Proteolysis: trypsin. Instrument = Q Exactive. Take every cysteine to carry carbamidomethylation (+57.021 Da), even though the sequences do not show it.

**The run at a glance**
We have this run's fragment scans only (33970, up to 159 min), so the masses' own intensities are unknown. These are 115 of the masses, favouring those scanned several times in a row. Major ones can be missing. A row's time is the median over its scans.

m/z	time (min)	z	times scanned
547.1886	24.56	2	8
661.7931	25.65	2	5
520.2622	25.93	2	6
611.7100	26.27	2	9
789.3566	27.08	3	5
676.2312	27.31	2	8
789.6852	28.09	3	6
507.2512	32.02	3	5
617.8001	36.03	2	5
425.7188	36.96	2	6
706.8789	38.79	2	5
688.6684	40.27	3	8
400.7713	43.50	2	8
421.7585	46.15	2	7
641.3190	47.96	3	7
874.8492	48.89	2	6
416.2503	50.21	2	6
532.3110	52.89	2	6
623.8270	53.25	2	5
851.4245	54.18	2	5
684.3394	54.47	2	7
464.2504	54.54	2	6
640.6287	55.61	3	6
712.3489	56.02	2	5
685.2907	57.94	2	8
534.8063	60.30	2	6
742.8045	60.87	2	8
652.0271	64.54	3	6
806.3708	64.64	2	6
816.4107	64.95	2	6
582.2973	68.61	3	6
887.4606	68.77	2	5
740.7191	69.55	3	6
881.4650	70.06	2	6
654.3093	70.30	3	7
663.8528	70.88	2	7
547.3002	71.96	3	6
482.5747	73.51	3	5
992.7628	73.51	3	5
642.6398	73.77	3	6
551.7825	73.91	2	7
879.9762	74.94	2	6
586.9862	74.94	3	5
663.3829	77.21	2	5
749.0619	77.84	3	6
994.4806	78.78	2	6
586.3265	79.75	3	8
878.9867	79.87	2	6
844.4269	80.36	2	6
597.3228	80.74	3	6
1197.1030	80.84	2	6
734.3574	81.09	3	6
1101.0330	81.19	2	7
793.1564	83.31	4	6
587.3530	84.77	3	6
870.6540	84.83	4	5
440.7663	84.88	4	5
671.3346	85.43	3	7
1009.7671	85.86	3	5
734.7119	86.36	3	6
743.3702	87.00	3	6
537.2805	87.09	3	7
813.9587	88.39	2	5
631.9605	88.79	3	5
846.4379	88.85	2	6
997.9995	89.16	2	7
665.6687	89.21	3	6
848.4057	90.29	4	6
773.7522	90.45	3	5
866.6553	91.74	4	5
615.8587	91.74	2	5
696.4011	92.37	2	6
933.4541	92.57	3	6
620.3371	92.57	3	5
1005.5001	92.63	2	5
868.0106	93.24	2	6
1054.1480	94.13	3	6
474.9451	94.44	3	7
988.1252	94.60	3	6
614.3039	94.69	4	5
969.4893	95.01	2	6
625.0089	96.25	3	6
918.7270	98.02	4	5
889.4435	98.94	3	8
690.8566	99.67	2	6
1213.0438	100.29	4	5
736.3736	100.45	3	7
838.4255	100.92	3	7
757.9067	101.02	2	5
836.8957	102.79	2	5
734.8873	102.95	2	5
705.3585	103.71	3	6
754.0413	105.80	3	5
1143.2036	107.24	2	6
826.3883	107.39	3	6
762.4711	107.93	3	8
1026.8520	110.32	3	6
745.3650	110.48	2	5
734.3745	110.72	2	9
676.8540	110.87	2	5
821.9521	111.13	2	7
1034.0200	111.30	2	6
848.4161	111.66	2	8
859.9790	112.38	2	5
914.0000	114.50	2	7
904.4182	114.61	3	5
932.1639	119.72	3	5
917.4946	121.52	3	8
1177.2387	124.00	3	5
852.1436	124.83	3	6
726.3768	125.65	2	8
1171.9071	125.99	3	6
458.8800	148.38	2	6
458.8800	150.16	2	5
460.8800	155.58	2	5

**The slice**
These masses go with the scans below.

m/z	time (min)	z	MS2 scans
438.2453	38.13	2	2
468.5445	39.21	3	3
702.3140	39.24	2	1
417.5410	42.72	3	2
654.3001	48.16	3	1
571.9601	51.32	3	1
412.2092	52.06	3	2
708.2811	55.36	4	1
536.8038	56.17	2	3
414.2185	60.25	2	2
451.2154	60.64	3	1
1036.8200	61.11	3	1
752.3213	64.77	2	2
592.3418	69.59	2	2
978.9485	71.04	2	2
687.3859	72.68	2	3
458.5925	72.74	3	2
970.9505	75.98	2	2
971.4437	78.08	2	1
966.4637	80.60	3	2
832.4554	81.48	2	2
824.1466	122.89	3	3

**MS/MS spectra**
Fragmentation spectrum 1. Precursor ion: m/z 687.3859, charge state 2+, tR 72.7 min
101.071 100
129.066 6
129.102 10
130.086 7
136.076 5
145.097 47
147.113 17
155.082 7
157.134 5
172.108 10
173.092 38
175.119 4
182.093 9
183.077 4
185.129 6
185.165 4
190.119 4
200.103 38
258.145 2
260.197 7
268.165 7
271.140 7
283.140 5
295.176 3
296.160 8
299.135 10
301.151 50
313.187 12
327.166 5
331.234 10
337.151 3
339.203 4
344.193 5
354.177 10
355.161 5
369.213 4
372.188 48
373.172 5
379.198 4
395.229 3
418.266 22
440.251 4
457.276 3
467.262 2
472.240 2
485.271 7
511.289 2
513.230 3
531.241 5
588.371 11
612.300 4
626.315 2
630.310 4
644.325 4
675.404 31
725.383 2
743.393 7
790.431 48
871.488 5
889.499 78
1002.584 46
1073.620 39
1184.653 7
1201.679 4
What each peak is:
147.113  y1 +K
260.197  y2 +L
331.234  y3 +A
418.266  y4 +S
588.371  y6 +GL
675.404  y7 +S
790.431  y8 +D
889.499  y9 +V
1002.584  y10 +I
1073.620  y11 +A
1201.679  y12 +Q
173.092  b2 +TA
301.151  b3 +Q
372.188  b4 +A
485.271  b5 +I
129.102  y1-H2O
130.086  y1-NH3
871.488  y9-H2O
1184.653  y12-NH3
155.082  b2-H2O
283.140  b3-H2O
354.177  b4-H2O
355.161  b4-NH3
467.262  b5-H2O
145.097  a2
344.193  a4
457.276  a5
157.134  internal AI-CO
172.108  internal AQ-CO
185.129  internal AI
200.103  internal AQ
258.145  internal SGL
271.140  internal AQA
313.187  internal QAI
373.172  internal DSGL
101.071  imm. Q
Match: TAQAIVDSGLSALK, confident

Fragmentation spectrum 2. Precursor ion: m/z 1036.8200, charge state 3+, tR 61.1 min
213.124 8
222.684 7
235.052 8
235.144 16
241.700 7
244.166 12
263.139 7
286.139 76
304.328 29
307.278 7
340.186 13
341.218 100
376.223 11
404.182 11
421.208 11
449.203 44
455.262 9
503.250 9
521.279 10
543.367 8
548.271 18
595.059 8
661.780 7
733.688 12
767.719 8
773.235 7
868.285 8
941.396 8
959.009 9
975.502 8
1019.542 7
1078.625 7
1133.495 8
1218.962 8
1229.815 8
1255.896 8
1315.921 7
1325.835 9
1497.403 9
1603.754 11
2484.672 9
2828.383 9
What each peak is:
244.166  y2 +PK
341.218  y3 +P
455.262  y4 +N
286.139  b3 +GDI
449.203  b4 +Y
548.271  b5 +V
421.208  a4
235.144  internal YV-CO
263.139  internal YV
376.223  internal IYV
Match: GDIYVVETNDGQTIEVNKNDTESMNPPK as its M+1 isotope, unlikely; or GDIYVVETNDGQTIEVNKN[Deamidated]DTESMNPPK, unlikely

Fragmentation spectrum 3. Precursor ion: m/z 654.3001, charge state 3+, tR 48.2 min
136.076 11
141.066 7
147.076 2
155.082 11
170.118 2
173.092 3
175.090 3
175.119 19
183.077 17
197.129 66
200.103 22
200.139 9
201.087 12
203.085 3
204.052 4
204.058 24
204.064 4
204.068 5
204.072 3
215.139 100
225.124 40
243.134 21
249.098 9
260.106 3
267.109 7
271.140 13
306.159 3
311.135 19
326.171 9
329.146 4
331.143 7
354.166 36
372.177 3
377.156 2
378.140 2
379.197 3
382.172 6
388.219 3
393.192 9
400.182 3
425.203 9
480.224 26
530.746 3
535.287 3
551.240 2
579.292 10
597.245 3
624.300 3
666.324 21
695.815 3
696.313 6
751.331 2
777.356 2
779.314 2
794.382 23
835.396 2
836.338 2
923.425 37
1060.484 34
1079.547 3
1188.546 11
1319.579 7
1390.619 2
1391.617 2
What each peak is:
175.119  y1 +R
306.159  y2 +M
393.192  y3 +S
480.224  y4 +S
579.292  y5 +V
666.324  y6 +S
794.382  y7 +Q
923.425  y8 +E
1060.484  y9 +H
530.746  y9^2
1188.546  y10 +Q
1319.579  y11 +M
1390.619  y12 +A
695.815  y12^2
243.134  b2 +EL
372.177  b3 +E
777.356  y7-NH3
751.331  y13-NH3^2
225.124  b2-H2O
354.166  b3-H2O
425.203  b4-H2O
624.300  b6-H2O
215.139  a2
173.092  internal EA-CO
175.090  internal AM-CO
183.077  internal EA-H2O
200.103  internal AQ
201.087  internal EA
203.085  internal AM
249.098  internal HE-H2O
260.106  internal MQ
267.109  internal HE
271.140  internal AQA
311.135  internal EAQ-H2O
329.146  internal EAQ
331.143  internal QAM
400.182  internal EAQA
1391.617  y12+i
Match: ELEAQAMQHEQSVSSMR, confident

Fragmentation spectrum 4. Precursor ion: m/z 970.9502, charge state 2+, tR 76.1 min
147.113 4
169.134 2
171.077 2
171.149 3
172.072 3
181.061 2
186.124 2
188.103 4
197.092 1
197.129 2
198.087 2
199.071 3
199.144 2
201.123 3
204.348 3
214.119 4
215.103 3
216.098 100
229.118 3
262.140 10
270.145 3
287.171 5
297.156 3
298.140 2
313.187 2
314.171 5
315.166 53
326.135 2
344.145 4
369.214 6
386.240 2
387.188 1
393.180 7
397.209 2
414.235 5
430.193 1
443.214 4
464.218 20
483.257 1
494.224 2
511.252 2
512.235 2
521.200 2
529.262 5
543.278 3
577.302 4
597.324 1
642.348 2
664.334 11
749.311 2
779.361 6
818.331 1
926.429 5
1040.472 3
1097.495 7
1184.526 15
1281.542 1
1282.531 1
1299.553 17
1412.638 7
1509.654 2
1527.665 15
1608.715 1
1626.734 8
What each peak is:
147.113  y1 +K
262.140  y2 +D
393.180  y3 +M
464.218  y4 +A
577.302  y5 +I
664.334  y6 +S
779.361  y7 +D
926.429  y8 +F
1040.472  y9 +N
1097.495  y10 +G
1184.526  y11 +S
1299.553  y12 +D
1412.638  y13 +L
1527.665  y14 +D
1626.734  y15 +V
216.098  b2 +TN
315.166  b3 +V
414.235  b4 +V
529.262  b5 +D
642.348  b6 +L
1281.542  y12-H2O
1282.531  y12-NH3
1509.654  y14-H2O
1608.715  y15-H2O
198.087  b2-H2O
199.071  b2-NH3
297.156  b3-H2O
298.140  b3-NH3
397.209  b4-NH3
511.252  b5-H2O
512.235  b5-NH3
188.103  a2
287.171  a3
386.240  a4
171.149  internal VV-CO
172.072  internal GN
186.124  internal NV-CO
199.144  internal VV
201.123  internal SI
214.119  internal NV
215.103  internal VD
229.118  internal DL
313.187  internal NVV
314.171  internal VVD
344.145  internal DLD
387.188  internal DSIA
443.214  internal VDLD
Match: TNVVDLDSGNFDSIAMDK, confident

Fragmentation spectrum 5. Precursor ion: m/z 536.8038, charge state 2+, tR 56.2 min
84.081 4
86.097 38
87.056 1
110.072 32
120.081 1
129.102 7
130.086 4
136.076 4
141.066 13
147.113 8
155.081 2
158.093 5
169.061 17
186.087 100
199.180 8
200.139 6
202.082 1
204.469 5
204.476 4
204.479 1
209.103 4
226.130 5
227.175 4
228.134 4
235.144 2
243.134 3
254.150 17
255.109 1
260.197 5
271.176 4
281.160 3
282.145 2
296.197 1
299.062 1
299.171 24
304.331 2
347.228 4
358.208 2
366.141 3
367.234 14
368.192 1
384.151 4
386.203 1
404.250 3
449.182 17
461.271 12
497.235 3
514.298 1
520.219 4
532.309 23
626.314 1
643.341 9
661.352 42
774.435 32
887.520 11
What each peak is:
147.113  y1 +K
461.271  y4 +ISN
532.309  y5 +A
661.352  y6 +E
774.435  y7 +I
887.520  y8 +L
186.087  b2 +QG
299.171  b3 +L
129.102  y1-H2O
130.086  y1-NH3
514.298  y5-H2O
643.341  y6-H2O
169.061  b2-NH3
281.160  b3-H2O
282.145  b3-NH3
158.093  a2
271.176  a3
199.180  internal LI-CO
202.082  internal SN
227.175  internal LI
243.134  internal IE
386.203  internal AISN
84.081  imm. K-NH3
86.097  imm. L/I
87.056  imm. N
Match: QGLIEAISNK, probable

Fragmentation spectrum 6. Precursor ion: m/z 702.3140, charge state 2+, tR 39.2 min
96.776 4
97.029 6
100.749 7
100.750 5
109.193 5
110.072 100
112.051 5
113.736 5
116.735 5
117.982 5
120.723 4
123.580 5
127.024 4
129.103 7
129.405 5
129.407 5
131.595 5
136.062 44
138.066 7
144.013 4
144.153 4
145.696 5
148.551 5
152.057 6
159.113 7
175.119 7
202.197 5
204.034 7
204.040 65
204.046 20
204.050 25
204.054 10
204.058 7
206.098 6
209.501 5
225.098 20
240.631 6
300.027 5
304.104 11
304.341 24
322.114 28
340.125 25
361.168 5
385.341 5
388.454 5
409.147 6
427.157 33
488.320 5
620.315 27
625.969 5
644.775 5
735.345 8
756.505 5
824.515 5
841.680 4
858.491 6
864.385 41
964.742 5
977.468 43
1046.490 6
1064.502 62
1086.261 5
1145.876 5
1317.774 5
What each peak is:
175.119  y1 +R
620.315  y5
735.345  y6 +D
864.385  y7 +E
977.468  y8 +I
1064.502  y9 +S
340.125  b3 +DSH
427.157  b4 +S
1046.490  y9-H2O
322.114  b3-H2O
409.147  b4-H2O
225.098  internal SH
110.072  imm. H
Match: DSHSIEDYQGPR, confident

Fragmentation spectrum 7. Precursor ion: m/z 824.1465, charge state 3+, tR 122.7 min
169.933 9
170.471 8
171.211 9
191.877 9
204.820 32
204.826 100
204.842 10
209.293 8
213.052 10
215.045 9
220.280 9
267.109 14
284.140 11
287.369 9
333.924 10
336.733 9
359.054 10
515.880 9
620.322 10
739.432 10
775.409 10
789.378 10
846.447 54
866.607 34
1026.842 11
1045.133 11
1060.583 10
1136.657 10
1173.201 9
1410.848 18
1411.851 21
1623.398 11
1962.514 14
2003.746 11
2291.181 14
What each peak is:
866.607  y8
1410.848  y12
267.109  b2 +HE
775.409  b8
846.447  b9 +A
1060.583  b11 +IT
1045.133  y20-H2O^2
1411.851  y12+i
Match: HEPVGVVGAITPWNFPLALLVLK, possible

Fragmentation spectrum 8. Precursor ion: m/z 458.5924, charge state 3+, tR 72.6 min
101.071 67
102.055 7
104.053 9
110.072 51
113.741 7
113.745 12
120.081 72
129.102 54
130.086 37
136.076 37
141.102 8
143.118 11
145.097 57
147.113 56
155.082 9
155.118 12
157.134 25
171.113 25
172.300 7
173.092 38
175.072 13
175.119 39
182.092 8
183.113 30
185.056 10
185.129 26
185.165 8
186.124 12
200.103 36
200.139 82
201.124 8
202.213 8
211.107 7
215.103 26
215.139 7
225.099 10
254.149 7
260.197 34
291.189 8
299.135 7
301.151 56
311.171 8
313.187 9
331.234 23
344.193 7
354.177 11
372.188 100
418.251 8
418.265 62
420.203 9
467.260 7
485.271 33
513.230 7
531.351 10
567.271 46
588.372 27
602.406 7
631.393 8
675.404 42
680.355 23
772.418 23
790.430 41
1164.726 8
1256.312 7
The same neutral mass as scan 1, in a different charge state and at about the same time. The peaks in common include scan 1's b5, y1, y2, y3, y4, y6, y7 and y8.
What each peak is:
147.113  y1 +K
260.197  y2 +L
331.234  y3 +A
418.265  y4 +S
531.351  y5 +L
588.372  y6 +G
675.404  y7 +S
790.430  y8 +D
173.092  b2 +TA
301.151  b3 +Q
372.188  b4 +A
485.271  b5 +I
129.102  y1-H2O
130.086  y1-NH3
201.124  y4-NH3^2
772.418  y8-H2O
155.082  b2-H2O
354.177  b4-H2O
467.260  b5-H2O
145.097  a2
344.193  a4
143.118  internal GL-CO
157.134  internal AI-CO
171.113  internal GL
185.129  internal AI
200.103  internal AQ
215.103  internal VD
313.187  internal QAI
101.071  imm. Q
Match: TAQAIVDSGLSALK, confident

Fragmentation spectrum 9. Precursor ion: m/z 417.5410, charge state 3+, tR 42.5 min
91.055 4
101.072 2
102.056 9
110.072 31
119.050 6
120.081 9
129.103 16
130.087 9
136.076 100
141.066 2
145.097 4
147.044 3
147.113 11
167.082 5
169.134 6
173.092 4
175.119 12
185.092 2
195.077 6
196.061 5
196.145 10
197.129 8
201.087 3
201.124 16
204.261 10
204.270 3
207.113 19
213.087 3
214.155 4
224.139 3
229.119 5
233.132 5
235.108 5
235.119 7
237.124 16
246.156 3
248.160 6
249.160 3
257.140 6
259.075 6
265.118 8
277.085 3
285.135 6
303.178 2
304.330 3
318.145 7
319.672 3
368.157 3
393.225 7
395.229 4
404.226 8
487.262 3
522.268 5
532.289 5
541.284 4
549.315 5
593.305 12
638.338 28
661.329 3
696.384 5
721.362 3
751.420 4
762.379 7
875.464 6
What each peak is:
147.113  y1 +K
248.160  y2 +T
395.229  y3 +F
532.289  y4 +H
661.329  y5 +E
762.379  y6 +T
875.464  y7 +L
229.119  b2 +VE
129.103  y1-H2O
130.087  y1-NH3
201.124  a2
368.157  internal TEH
102.056  imm. E
110.072  imm. H
120.081  imm. F
Match: VEM[Oxidation]LTEHFTK, confident
Likely interfering peptide: YATYLPHTAGR (3+), giving y1 175.119, b2 235.108, y3 303.178, y4 404.226, y5 541.284, y6 638.338, y7 751.420

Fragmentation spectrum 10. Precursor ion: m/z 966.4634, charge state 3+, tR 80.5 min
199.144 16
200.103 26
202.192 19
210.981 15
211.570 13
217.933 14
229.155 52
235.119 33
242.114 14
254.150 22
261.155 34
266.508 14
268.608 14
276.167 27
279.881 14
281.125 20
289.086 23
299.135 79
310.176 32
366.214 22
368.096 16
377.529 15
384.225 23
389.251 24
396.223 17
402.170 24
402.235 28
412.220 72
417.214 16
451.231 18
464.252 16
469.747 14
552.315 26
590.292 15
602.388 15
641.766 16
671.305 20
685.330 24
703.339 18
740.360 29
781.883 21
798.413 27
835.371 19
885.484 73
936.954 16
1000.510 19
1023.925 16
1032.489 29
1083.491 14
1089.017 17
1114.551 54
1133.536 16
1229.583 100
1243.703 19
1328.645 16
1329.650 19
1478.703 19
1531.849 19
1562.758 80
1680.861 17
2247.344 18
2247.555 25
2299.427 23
What each peak is:
276.167  y2 +TR
389.251  y3 +I
552.315  y4 +Y
885.484  y7 +YGI
1000.510  y8 +D
1114.551  y9 +N
1229.583  y10 +D
1328.645  y11 +V
1562.758  y13 +PH
781.883  y13^2
1089.017  y20^2
242.114  b3-H2O
299.135  b4-H2O
412.220  b5-H2O
703.339  b8-H2O
235.119  internal PH
1329.650  y11+i
Match: GTTGLGFSIGGGTDNPHVDNDYGIYITR, probable

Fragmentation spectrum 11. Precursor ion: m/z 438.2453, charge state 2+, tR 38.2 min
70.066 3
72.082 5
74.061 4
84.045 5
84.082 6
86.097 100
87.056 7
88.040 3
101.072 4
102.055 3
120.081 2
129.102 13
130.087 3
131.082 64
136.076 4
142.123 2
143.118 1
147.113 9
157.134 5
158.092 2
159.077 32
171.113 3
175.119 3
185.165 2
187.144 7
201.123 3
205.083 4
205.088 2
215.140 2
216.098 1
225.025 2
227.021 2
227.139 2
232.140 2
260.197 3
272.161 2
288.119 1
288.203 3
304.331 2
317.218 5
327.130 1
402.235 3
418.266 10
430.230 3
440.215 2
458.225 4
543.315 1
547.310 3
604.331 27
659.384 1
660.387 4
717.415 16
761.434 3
What each peak is:
147.113  y1 +K
260.197  y2 +L
317.218  y3 +G
418.266  y4 +T
547.310  y5 +E
604.331  y6 +G
717.415  y7 +L
159.077  b2 +SA
272.161  b3 +L
458.225  b5 +GE
129.102  y1-H2O
130.087  y1-NH3
201.123  y4-NH3^2
440.215  b5-H2O
131.082  a2
430.230  a5
143.118  internal LG-CO
171.113  internal LG
288.119  internal GET
74.061  imm. T
84.045  imm. E-H2O
84.082  imm. K-NH3
86.097  imm. L/I
102.055  imm. E
Match: SALGETGLK, confident

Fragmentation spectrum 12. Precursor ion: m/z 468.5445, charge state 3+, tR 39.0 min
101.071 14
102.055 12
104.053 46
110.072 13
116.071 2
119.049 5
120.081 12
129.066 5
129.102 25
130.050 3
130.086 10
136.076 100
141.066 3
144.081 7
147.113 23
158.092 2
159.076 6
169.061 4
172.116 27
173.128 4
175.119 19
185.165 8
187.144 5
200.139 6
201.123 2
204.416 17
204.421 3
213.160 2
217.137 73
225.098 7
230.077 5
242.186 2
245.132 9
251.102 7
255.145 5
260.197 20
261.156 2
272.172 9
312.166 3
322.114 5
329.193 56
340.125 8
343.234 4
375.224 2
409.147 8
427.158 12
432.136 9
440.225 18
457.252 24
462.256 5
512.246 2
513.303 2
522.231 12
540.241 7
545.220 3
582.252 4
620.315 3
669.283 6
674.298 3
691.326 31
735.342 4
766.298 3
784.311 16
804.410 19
The same neutral mass as scan 6, in a different charge state and at about the same time. Recurring here: that scan's b3, b4, y1, y5 and y6.
What each peak is:
175.119  y1 +R
272.172  y2 +P
329.193  y3 +G
457.252  y4 +Q
620.315  y5 +Y
735.342  y6 +D
340.125  b3 +DSH
427.158  b4 +S
540.241  b5 +I
669.283  b6 +E
784.311  b7 +D
158.092  y1-NH3
255.145  y2-NH3
312.166  y3-NH3
440.225  y4-NH3
322.114  b3-H2O
409.147  b4-H2O
522.231  b5-H2O
766.298  b7-H2O
512.246  a5
173.128  internal SI-CO
201.123  internal SI
225.098  internal SH
101.071  imm. Q
102.055  imm. E
110.072  imm. H
136.076  imm. Y
Match: DSHSIEDYQGPR, confident

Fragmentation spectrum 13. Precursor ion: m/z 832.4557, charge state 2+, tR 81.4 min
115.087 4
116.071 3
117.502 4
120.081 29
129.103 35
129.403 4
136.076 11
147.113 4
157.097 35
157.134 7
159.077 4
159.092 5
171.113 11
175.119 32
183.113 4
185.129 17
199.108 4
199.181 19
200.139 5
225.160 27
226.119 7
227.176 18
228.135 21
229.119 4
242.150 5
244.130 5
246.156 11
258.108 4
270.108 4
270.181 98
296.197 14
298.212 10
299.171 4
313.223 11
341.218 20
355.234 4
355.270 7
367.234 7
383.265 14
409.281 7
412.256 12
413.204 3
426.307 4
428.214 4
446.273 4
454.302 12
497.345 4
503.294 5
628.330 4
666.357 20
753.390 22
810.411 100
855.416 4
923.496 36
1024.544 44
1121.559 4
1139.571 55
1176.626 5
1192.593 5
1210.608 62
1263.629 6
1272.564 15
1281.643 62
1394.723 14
What each peak is:
175.119  y1 +R
246.156  y2 +A
446.273  y4 +SL
503.294  y5 +G
666.357  y6 +Y
753.390  y7 +S
810.411  y8 +G
923.496  y9 +L
1024.544  y10 +T
1139.571  y11 +D
1210.608  y12 +A
1281.643  y13 +A
1394.723  y14 +L
157.097  b2 +GV
270.181  b3 +L
383.265  b4 +L
454.302  b5 +A
1121.559  y11-H2O
1192.593  y12-H2O
1263.629  y13-H2O
129.103  a2
355.270  a4
426.307  a5
157.134  internal LA-CO
171.113  internal LG
185.129  internal LA
199.181  internal LL-CO
227.176  internal LL
258.108  internal AAD
298.212  internal LLA
136.076  imm. Y
Match: GVLLAADTLGSYGSLAR, confident

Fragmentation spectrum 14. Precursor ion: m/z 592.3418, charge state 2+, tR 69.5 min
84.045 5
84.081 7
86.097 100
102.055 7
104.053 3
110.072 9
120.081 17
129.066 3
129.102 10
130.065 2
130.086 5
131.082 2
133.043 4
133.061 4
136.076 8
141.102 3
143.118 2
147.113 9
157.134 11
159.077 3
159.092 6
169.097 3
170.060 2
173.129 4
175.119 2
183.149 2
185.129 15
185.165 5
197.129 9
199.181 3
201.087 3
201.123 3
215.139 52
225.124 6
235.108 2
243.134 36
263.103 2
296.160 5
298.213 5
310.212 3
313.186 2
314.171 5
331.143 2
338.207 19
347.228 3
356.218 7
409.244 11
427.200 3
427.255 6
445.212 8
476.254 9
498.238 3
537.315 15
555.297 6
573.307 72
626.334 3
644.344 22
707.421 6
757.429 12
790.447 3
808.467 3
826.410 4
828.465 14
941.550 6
What each peak is:
147.113  y1 +K
476.254  y4 +PTM
573.307  y5 +P
644.344  y6 +A
757.429  y7 +L
828.465  y8 +A
941.550  y9 +I
243.134  b2 +EI
356.218  b3 +I
427.255  b4 +A
129.102  y1-H2O
130.086  y1-NH3
555.297  y5-H2O
626.334  y6-H2O
225.124  b2-H2O
338.207  b3-H2O
409.244  b4-H2O
102.055  a1
215.139  a2
141.102  internal AP-CO
157.134  internal IA-CO
169.097  internal AP
185.129  internal IA
296.160  internal PPT
298.213  internal IIA
427.200  internal PPTM
84.045  imm. E-H2O
84.081  imm. K-NH3
86.097  imm. L/I
104.053  imm. M
Match: EIIALAPPTMK, confident

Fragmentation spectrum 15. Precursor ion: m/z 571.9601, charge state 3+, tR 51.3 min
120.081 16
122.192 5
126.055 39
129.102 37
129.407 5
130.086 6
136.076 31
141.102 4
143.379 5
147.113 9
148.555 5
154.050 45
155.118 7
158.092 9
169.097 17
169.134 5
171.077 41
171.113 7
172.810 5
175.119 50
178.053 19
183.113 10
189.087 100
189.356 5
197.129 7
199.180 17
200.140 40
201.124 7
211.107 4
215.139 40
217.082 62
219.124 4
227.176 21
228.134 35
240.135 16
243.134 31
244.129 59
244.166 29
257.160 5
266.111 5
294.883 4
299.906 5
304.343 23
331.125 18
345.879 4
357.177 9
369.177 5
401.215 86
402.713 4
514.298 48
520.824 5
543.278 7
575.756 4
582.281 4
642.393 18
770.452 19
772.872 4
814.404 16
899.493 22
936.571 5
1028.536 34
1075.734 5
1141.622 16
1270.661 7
What each peak is:
175.119  y1 +R
401.215  y3 +PE
514.298  y4 +L
642.393  y5 +K
770.452  y6 +Q
899.493  y7 +E
1028.536  y8 +E
1141.622  y9 +I
1270.661  y10 +E
217.082  b2 +SE
331.125  b3 +N
158.092  y1-NH3
189.087  a2
357.177  internal ENL
Match: SENLEIEEQKLPER, confident

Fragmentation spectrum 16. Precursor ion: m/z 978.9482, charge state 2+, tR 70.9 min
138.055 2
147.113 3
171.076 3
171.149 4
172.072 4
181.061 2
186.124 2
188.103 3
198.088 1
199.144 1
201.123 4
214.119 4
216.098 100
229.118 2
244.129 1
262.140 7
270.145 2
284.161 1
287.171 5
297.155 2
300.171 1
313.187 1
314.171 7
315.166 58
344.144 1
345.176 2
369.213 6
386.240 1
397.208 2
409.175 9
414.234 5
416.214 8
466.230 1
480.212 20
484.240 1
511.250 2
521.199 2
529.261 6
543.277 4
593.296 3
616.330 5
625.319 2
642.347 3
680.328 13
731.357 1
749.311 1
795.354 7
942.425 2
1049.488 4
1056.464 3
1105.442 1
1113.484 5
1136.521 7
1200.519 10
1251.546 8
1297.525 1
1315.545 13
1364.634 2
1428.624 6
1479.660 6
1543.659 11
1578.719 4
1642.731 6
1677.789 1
Against scan 4, the neutral mass is about 16.00 Da heavier. Shared peaks include that scan's b2, b3, b4, b5, b6, y1 and y2. Shifted by that mass: that scan's y3 to 409.175, y4 to 480.212, y5 to 593.296, y6 to 680.328, y7 to 795.354.
What each peak is:
147.113  y1 +K
262.140  y2 +D
409.175  y3 +M[Oxidation]
480.212  y4 +A
593.296  y5 +I
680.328  y6 +S
795.354  y7 +D
942.425  y8 +F
1056.464  y9 +N
1113.484  y10 +G
1200.519  y11 +S
1315.545  y12 +D
1428.624  y13 +L
1543.659  y14 +D
1642.731  y15 +V
216.098  b2 +TN
315.166  b3 +V
414.234  b4 +V
529.261  b5 +D
642.347  b6 +L
244.129  y2-H2O
345.176  y3-CH4SO
416.214  y4-CH4SO
616.330  y6-CH4SO
731.357  y7-CH4SO
1049.488  y10-CH4SO
1136.521  y11-CH4SO
1251.546  y12-CH4SO
1297.525  y12-H2O
1364.634  y13-CH4SO
1479.660  y14-CH4SO
1578.719  y15-CH4SO
1677.789  y16-CH4SO
198.088  b2-H2O
297.155  b3-H2O
397.208  b4-NH3
511.250  b5-H2O
625.319  b6-NH3
188.103  a2
287.171  a3
386.240  a4
171.149  internal VV-CO
172.072  internal GN
186.124  internal NV-CO
199.144  internal VV
201.123  internal SI
214.119  internal NV
229.118  internal DL
313.187  internal NVV
314.171  internal VVD
344.144  internal DLD
Match: TNVVDLDSGNFDSIAM[Oxidation]DK, confident

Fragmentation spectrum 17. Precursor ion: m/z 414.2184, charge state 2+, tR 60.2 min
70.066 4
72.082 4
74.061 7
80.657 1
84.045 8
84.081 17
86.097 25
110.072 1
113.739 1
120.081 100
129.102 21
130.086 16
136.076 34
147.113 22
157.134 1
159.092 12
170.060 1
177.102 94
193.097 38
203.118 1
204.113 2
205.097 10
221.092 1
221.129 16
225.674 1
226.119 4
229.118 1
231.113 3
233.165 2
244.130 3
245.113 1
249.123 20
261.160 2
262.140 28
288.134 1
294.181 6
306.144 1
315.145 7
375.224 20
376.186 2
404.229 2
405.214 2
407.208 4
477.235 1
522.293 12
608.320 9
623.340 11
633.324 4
What each peak is:
147.113  y1 +K
262.140  y2 +D
375.224  y3 +I
522.293  y4 +F
623.340  y5 +T
205.097  b2 +GF
306.144  b3 +T
129.102  y1-H2O
130.086  y1-NH3
244.130  y2-H2O
245.113  y2-NH3
288.134  b3-H2O
177.102  a2
405.214  precursor-H2O^2
221.129  internal FT-CO
229.118  internal ID
231.113  internal FT-H2O
233.165  internal FI-CO
249.123  internal FT
261.160  internal FI
376.186  internal FID
477.235  internal TFID
74.061  imm. T
84.081  imm. K-NH3
86.097  imm. L/I
120.081  imm. F
Match: GFTFIDK, probable

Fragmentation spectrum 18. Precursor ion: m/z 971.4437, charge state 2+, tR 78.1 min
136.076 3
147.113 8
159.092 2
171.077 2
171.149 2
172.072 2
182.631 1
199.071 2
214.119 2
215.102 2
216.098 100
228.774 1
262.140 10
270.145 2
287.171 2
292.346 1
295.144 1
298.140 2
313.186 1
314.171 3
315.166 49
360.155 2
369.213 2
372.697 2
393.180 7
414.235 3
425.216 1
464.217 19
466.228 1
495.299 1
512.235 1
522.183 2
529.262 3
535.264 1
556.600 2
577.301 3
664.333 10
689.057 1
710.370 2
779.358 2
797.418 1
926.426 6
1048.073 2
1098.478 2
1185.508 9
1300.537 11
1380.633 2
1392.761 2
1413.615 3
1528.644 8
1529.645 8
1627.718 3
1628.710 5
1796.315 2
Against scan 4, this peptide measures about 0.99 Da heavier. The peaks in common include that scan's y1, y2, y3, y4, y5, y6, y7 and y8. Shifted by that mass: scan 4's y10 to 1098.478, y11 to 1185.508, y12 to 1300.537, y13 to 1413.615, y14 to 1528.644.
What each peak is:
147.113  y1 +K
262.140  y2 +D
393.180  y3 +M
464.217  y4 +A
577.301  y5 +I
664.333  y6 +S
779.358  y7 +D
926.426  y8 +F
1098.478  y10 +GN[Deamidated]
1185.508  y11 +S
1300.537  y12 +D
1413.615  y13 +L
1528.644  y14 +D
1627.718  y15 +V
216.098  b2 +TN
315.166  b3 +V
414.235  b4 +V
529.262  b5 +D
199.071  b2-NH3
298.140  b3-NH3
512.235  b5-NH3
287.171  a3
214.119  internal NV
215.102  internal VD
313.186  internal NVV
314.171  internal VVD
1529.645  y14+i
1628.710  y15+i
Match: TNVVDLDSGN[Deamidated]FDSIAMDK, confident

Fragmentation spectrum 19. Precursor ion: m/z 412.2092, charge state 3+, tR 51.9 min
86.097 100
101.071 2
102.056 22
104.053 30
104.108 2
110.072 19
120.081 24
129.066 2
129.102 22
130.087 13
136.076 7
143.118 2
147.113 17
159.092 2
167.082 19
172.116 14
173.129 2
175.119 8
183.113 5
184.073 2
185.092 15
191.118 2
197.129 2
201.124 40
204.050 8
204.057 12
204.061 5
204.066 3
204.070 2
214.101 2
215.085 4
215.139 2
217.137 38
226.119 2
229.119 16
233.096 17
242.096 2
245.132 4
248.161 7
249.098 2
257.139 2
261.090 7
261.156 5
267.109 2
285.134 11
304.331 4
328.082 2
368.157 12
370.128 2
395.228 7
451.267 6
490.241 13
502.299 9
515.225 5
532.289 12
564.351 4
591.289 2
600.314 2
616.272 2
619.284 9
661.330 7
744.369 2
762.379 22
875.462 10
Relative to scan 9, this peptide measures about 16.00 Da lighter. Recurring here: that scan's b2, y1, y2, y3, y4, y5, y6 and y7.
What each peak is:
147.113  y1 +K
248.161  y2 +T
395.228  y3 +F
532.289  y4 +H
661.330  y5 +E
762.379  y6 +T
875.462  y7 +L
229.119  b2 +VE
129.102  y1-H2O
130.087  y1-NH3
744.369  y6-H2O
201.124  a2
197.129  internal LT-H2O
215.139  internal LT
217.137  internal ML-CO
233.096  internal EM-CO
245.132  internal ML
249.098  internal EH-H2O
257.139  internal HF-CO
261.090  internal EM
267.109  internal EH
285.134  internal HF
368.157  internal TEH
515.225  internal TEHF
86.097  imm. L/I
102.056  imm. E
104.053  imm. M
110.072  imm. H
120.081  imm. F
Match: VEMLTEHFTK, confident

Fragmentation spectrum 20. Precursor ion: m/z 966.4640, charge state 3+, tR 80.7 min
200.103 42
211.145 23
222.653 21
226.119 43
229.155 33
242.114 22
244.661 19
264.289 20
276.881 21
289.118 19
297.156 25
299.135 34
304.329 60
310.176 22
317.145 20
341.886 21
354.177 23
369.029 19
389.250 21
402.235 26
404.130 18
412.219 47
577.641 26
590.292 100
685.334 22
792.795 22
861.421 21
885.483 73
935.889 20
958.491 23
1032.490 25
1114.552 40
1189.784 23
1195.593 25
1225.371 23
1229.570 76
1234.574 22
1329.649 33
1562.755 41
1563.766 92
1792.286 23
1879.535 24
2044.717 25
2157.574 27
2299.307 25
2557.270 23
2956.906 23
The same precursor as scan 10 and at about the same time. The peaks in common include scan 10's y3, y7, y9, y10 and y13.
What each peak is:
389.250  y3 +ITR
885.483  y7
1114.552  y9 +ND
1229.570  y10 +D
1562.755  y13 +PHV
1234.574  y23^2
317.145  b4
242.114  b3-H2O
299.135  b4-H2O
412.219  b5-H2O
Match: GTTGLGFSIGGGTDNPHVDNDYGIYITR, probable

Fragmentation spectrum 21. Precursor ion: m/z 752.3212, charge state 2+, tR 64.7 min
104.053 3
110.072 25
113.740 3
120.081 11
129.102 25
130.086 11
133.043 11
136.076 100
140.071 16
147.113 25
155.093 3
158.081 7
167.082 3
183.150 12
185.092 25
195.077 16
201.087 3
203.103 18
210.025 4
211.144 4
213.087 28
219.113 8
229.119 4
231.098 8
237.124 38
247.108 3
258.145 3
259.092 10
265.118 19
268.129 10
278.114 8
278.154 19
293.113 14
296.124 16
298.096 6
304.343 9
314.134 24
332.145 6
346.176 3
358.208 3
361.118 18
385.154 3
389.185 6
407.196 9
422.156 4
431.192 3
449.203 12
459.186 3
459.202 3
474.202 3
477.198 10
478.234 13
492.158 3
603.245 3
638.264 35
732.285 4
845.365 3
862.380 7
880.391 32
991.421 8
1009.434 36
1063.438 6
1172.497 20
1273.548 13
What each peak is:
147.113  y1 +K
278.154  y2 +M
407.196  y3 +E
478.234  y4 +A
638.264  y5 +C
880.391  y7 +EI
1009.434  y8 +E
1172.497  y9 +Y
1273.548  y10 +T
231.098  b2 +ET
332.145  b3 +T
129.102  y1-H2O
130.086  y1-NH3
389.185  y3-H2O
862.380  y7-H2O
991.421  y8-H2O
213.087  b2-H2O
314.134  b3-H2O
477.198  b4-H2O
203.103  a2
201.087  internal AE
237.124  internal TY-CO
247.108  internal TY-H2O
259.092  internal EE
265.118  internal TY
293.113  internal YE
361.118  internal CAE
422.156  internal YEE
474.202  internal EICA
492.158  internal CAEM
104.053  imm. M
133.043  imm. C(cam)
136.076  imm. Y
Match: ETTYEEICAEMK, confident

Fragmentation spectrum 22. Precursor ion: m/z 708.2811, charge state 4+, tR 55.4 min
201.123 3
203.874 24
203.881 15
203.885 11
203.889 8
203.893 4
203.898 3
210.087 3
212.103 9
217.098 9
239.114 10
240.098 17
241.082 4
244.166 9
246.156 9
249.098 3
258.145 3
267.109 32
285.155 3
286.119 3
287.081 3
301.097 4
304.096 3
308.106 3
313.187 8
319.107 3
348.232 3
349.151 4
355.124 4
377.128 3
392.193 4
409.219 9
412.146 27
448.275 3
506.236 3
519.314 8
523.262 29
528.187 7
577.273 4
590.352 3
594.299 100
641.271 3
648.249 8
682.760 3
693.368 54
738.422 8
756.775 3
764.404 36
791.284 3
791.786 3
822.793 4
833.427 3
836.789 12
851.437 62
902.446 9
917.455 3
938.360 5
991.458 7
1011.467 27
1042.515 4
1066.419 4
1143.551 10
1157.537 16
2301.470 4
What each peak is:
246.156  y2 +AR
409.219  y3 +Y
523.262  y4 +N
594.299  y5 +A
693.368  y6 +V
764.404  y7 +A
851.437  y8 +S
1011.467  y9 +C
506.236  y9^2
267.109  b2 +HE
528.187  b4 +TC
641.271  b5 +L
938.360  b7 +CH
1066.419  b8 +Q
648.249  b11^2 +GGD
756.775  b13^2 +CG
836.789  b14^2 +C
392.193  y3-NH3
577.273  y5-NH3
833.427  y8-H2O
249.098  b2-H2O
239.114  a2
258.145  internal SAV
285.155  internal VAN
301.097  internal CSA-H2O
308.106  internal CF
319.107  internal CSA
349.151  internal ANY
Match: HETCLCHQGGDCGCFCSAVANYAR, confident

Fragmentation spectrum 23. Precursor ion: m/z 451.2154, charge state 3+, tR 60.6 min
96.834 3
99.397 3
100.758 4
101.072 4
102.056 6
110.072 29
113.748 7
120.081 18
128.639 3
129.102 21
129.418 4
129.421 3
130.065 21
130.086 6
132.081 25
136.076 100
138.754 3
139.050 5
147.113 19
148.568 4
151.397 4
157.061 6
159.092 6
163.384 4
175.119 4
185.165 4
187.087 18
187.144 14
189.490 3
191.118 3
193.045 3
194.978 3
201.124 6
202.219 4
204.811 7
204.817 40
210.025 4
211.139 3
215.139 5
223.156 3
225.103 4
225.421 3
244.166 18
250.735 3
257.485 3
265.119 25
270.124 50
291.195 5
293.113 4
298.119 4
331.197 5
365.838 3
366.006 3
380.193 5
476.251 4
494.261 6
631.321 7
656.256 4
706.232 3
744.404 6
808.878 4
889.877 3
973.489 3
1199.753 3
What each peak is:
147.113  y1 +K
244.166  y2 +P
331.197  y3 +S
494.261  y4 +Y
631.321  y5 +H
744.404  y6 +L
129.102  y1-H2O
130.086  y1-NH3
476.251  y4-H2O
298.119  b2-H2O
102.056  a1
380.193  internal ELH
110.072  imm. H
136.076  imm. Y
159.092  imm. W
Match: EWYELHYSPK, confident

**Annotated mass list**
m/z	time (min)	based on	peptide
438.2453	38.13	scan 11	SALGETGLK
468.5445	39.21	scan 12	DSHSIEDYQGPR
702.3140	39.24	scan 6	DSHSIEDYQGPR
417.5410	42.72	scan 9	VEM[Oxidation]LTEHFTK
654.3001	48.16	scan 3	ELEAQAMQHEQSVSSMR
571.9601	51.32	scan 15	SENLEIEEQKLPER
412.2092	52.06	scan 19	VEMLTEHFTK
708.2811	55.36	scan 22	HETCLCHQGGDCGCFCSAVANYAR
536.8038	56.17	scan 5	QGLIEAISNK
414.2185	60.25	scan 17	GFTFIDK
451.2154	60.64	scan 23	EWYELHYSPK
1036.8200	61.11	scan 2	GDIYVVETNDGQTIEVNKNDTESMNPPK as its M+1 isotope (only a guess)
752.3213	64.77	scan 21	ETTYEEICAEMK
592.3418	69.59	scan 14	EIIALAPPTMK
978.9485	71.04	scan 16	TNVVDLDSGNFDSIAM[Oxidation]DK
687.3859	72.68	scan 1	TAQAIVDSGLSALK
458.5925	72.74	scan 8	TAQAIVDSGLSALK
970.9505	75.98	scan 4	TNVVDLDSGNFDSIAMDK
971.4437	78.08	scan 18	TNVVDLDSGN[Deamidated]FDSIAMDK
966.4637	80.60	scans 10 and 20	GTTGLGFSIGGGTDNPHVDNDYGIYITR
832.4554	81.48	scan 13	GVLLAADTLGSYGSLAR
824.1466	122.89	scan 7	HEPVGVVGAITPWNFPLALLVLK (uncertain)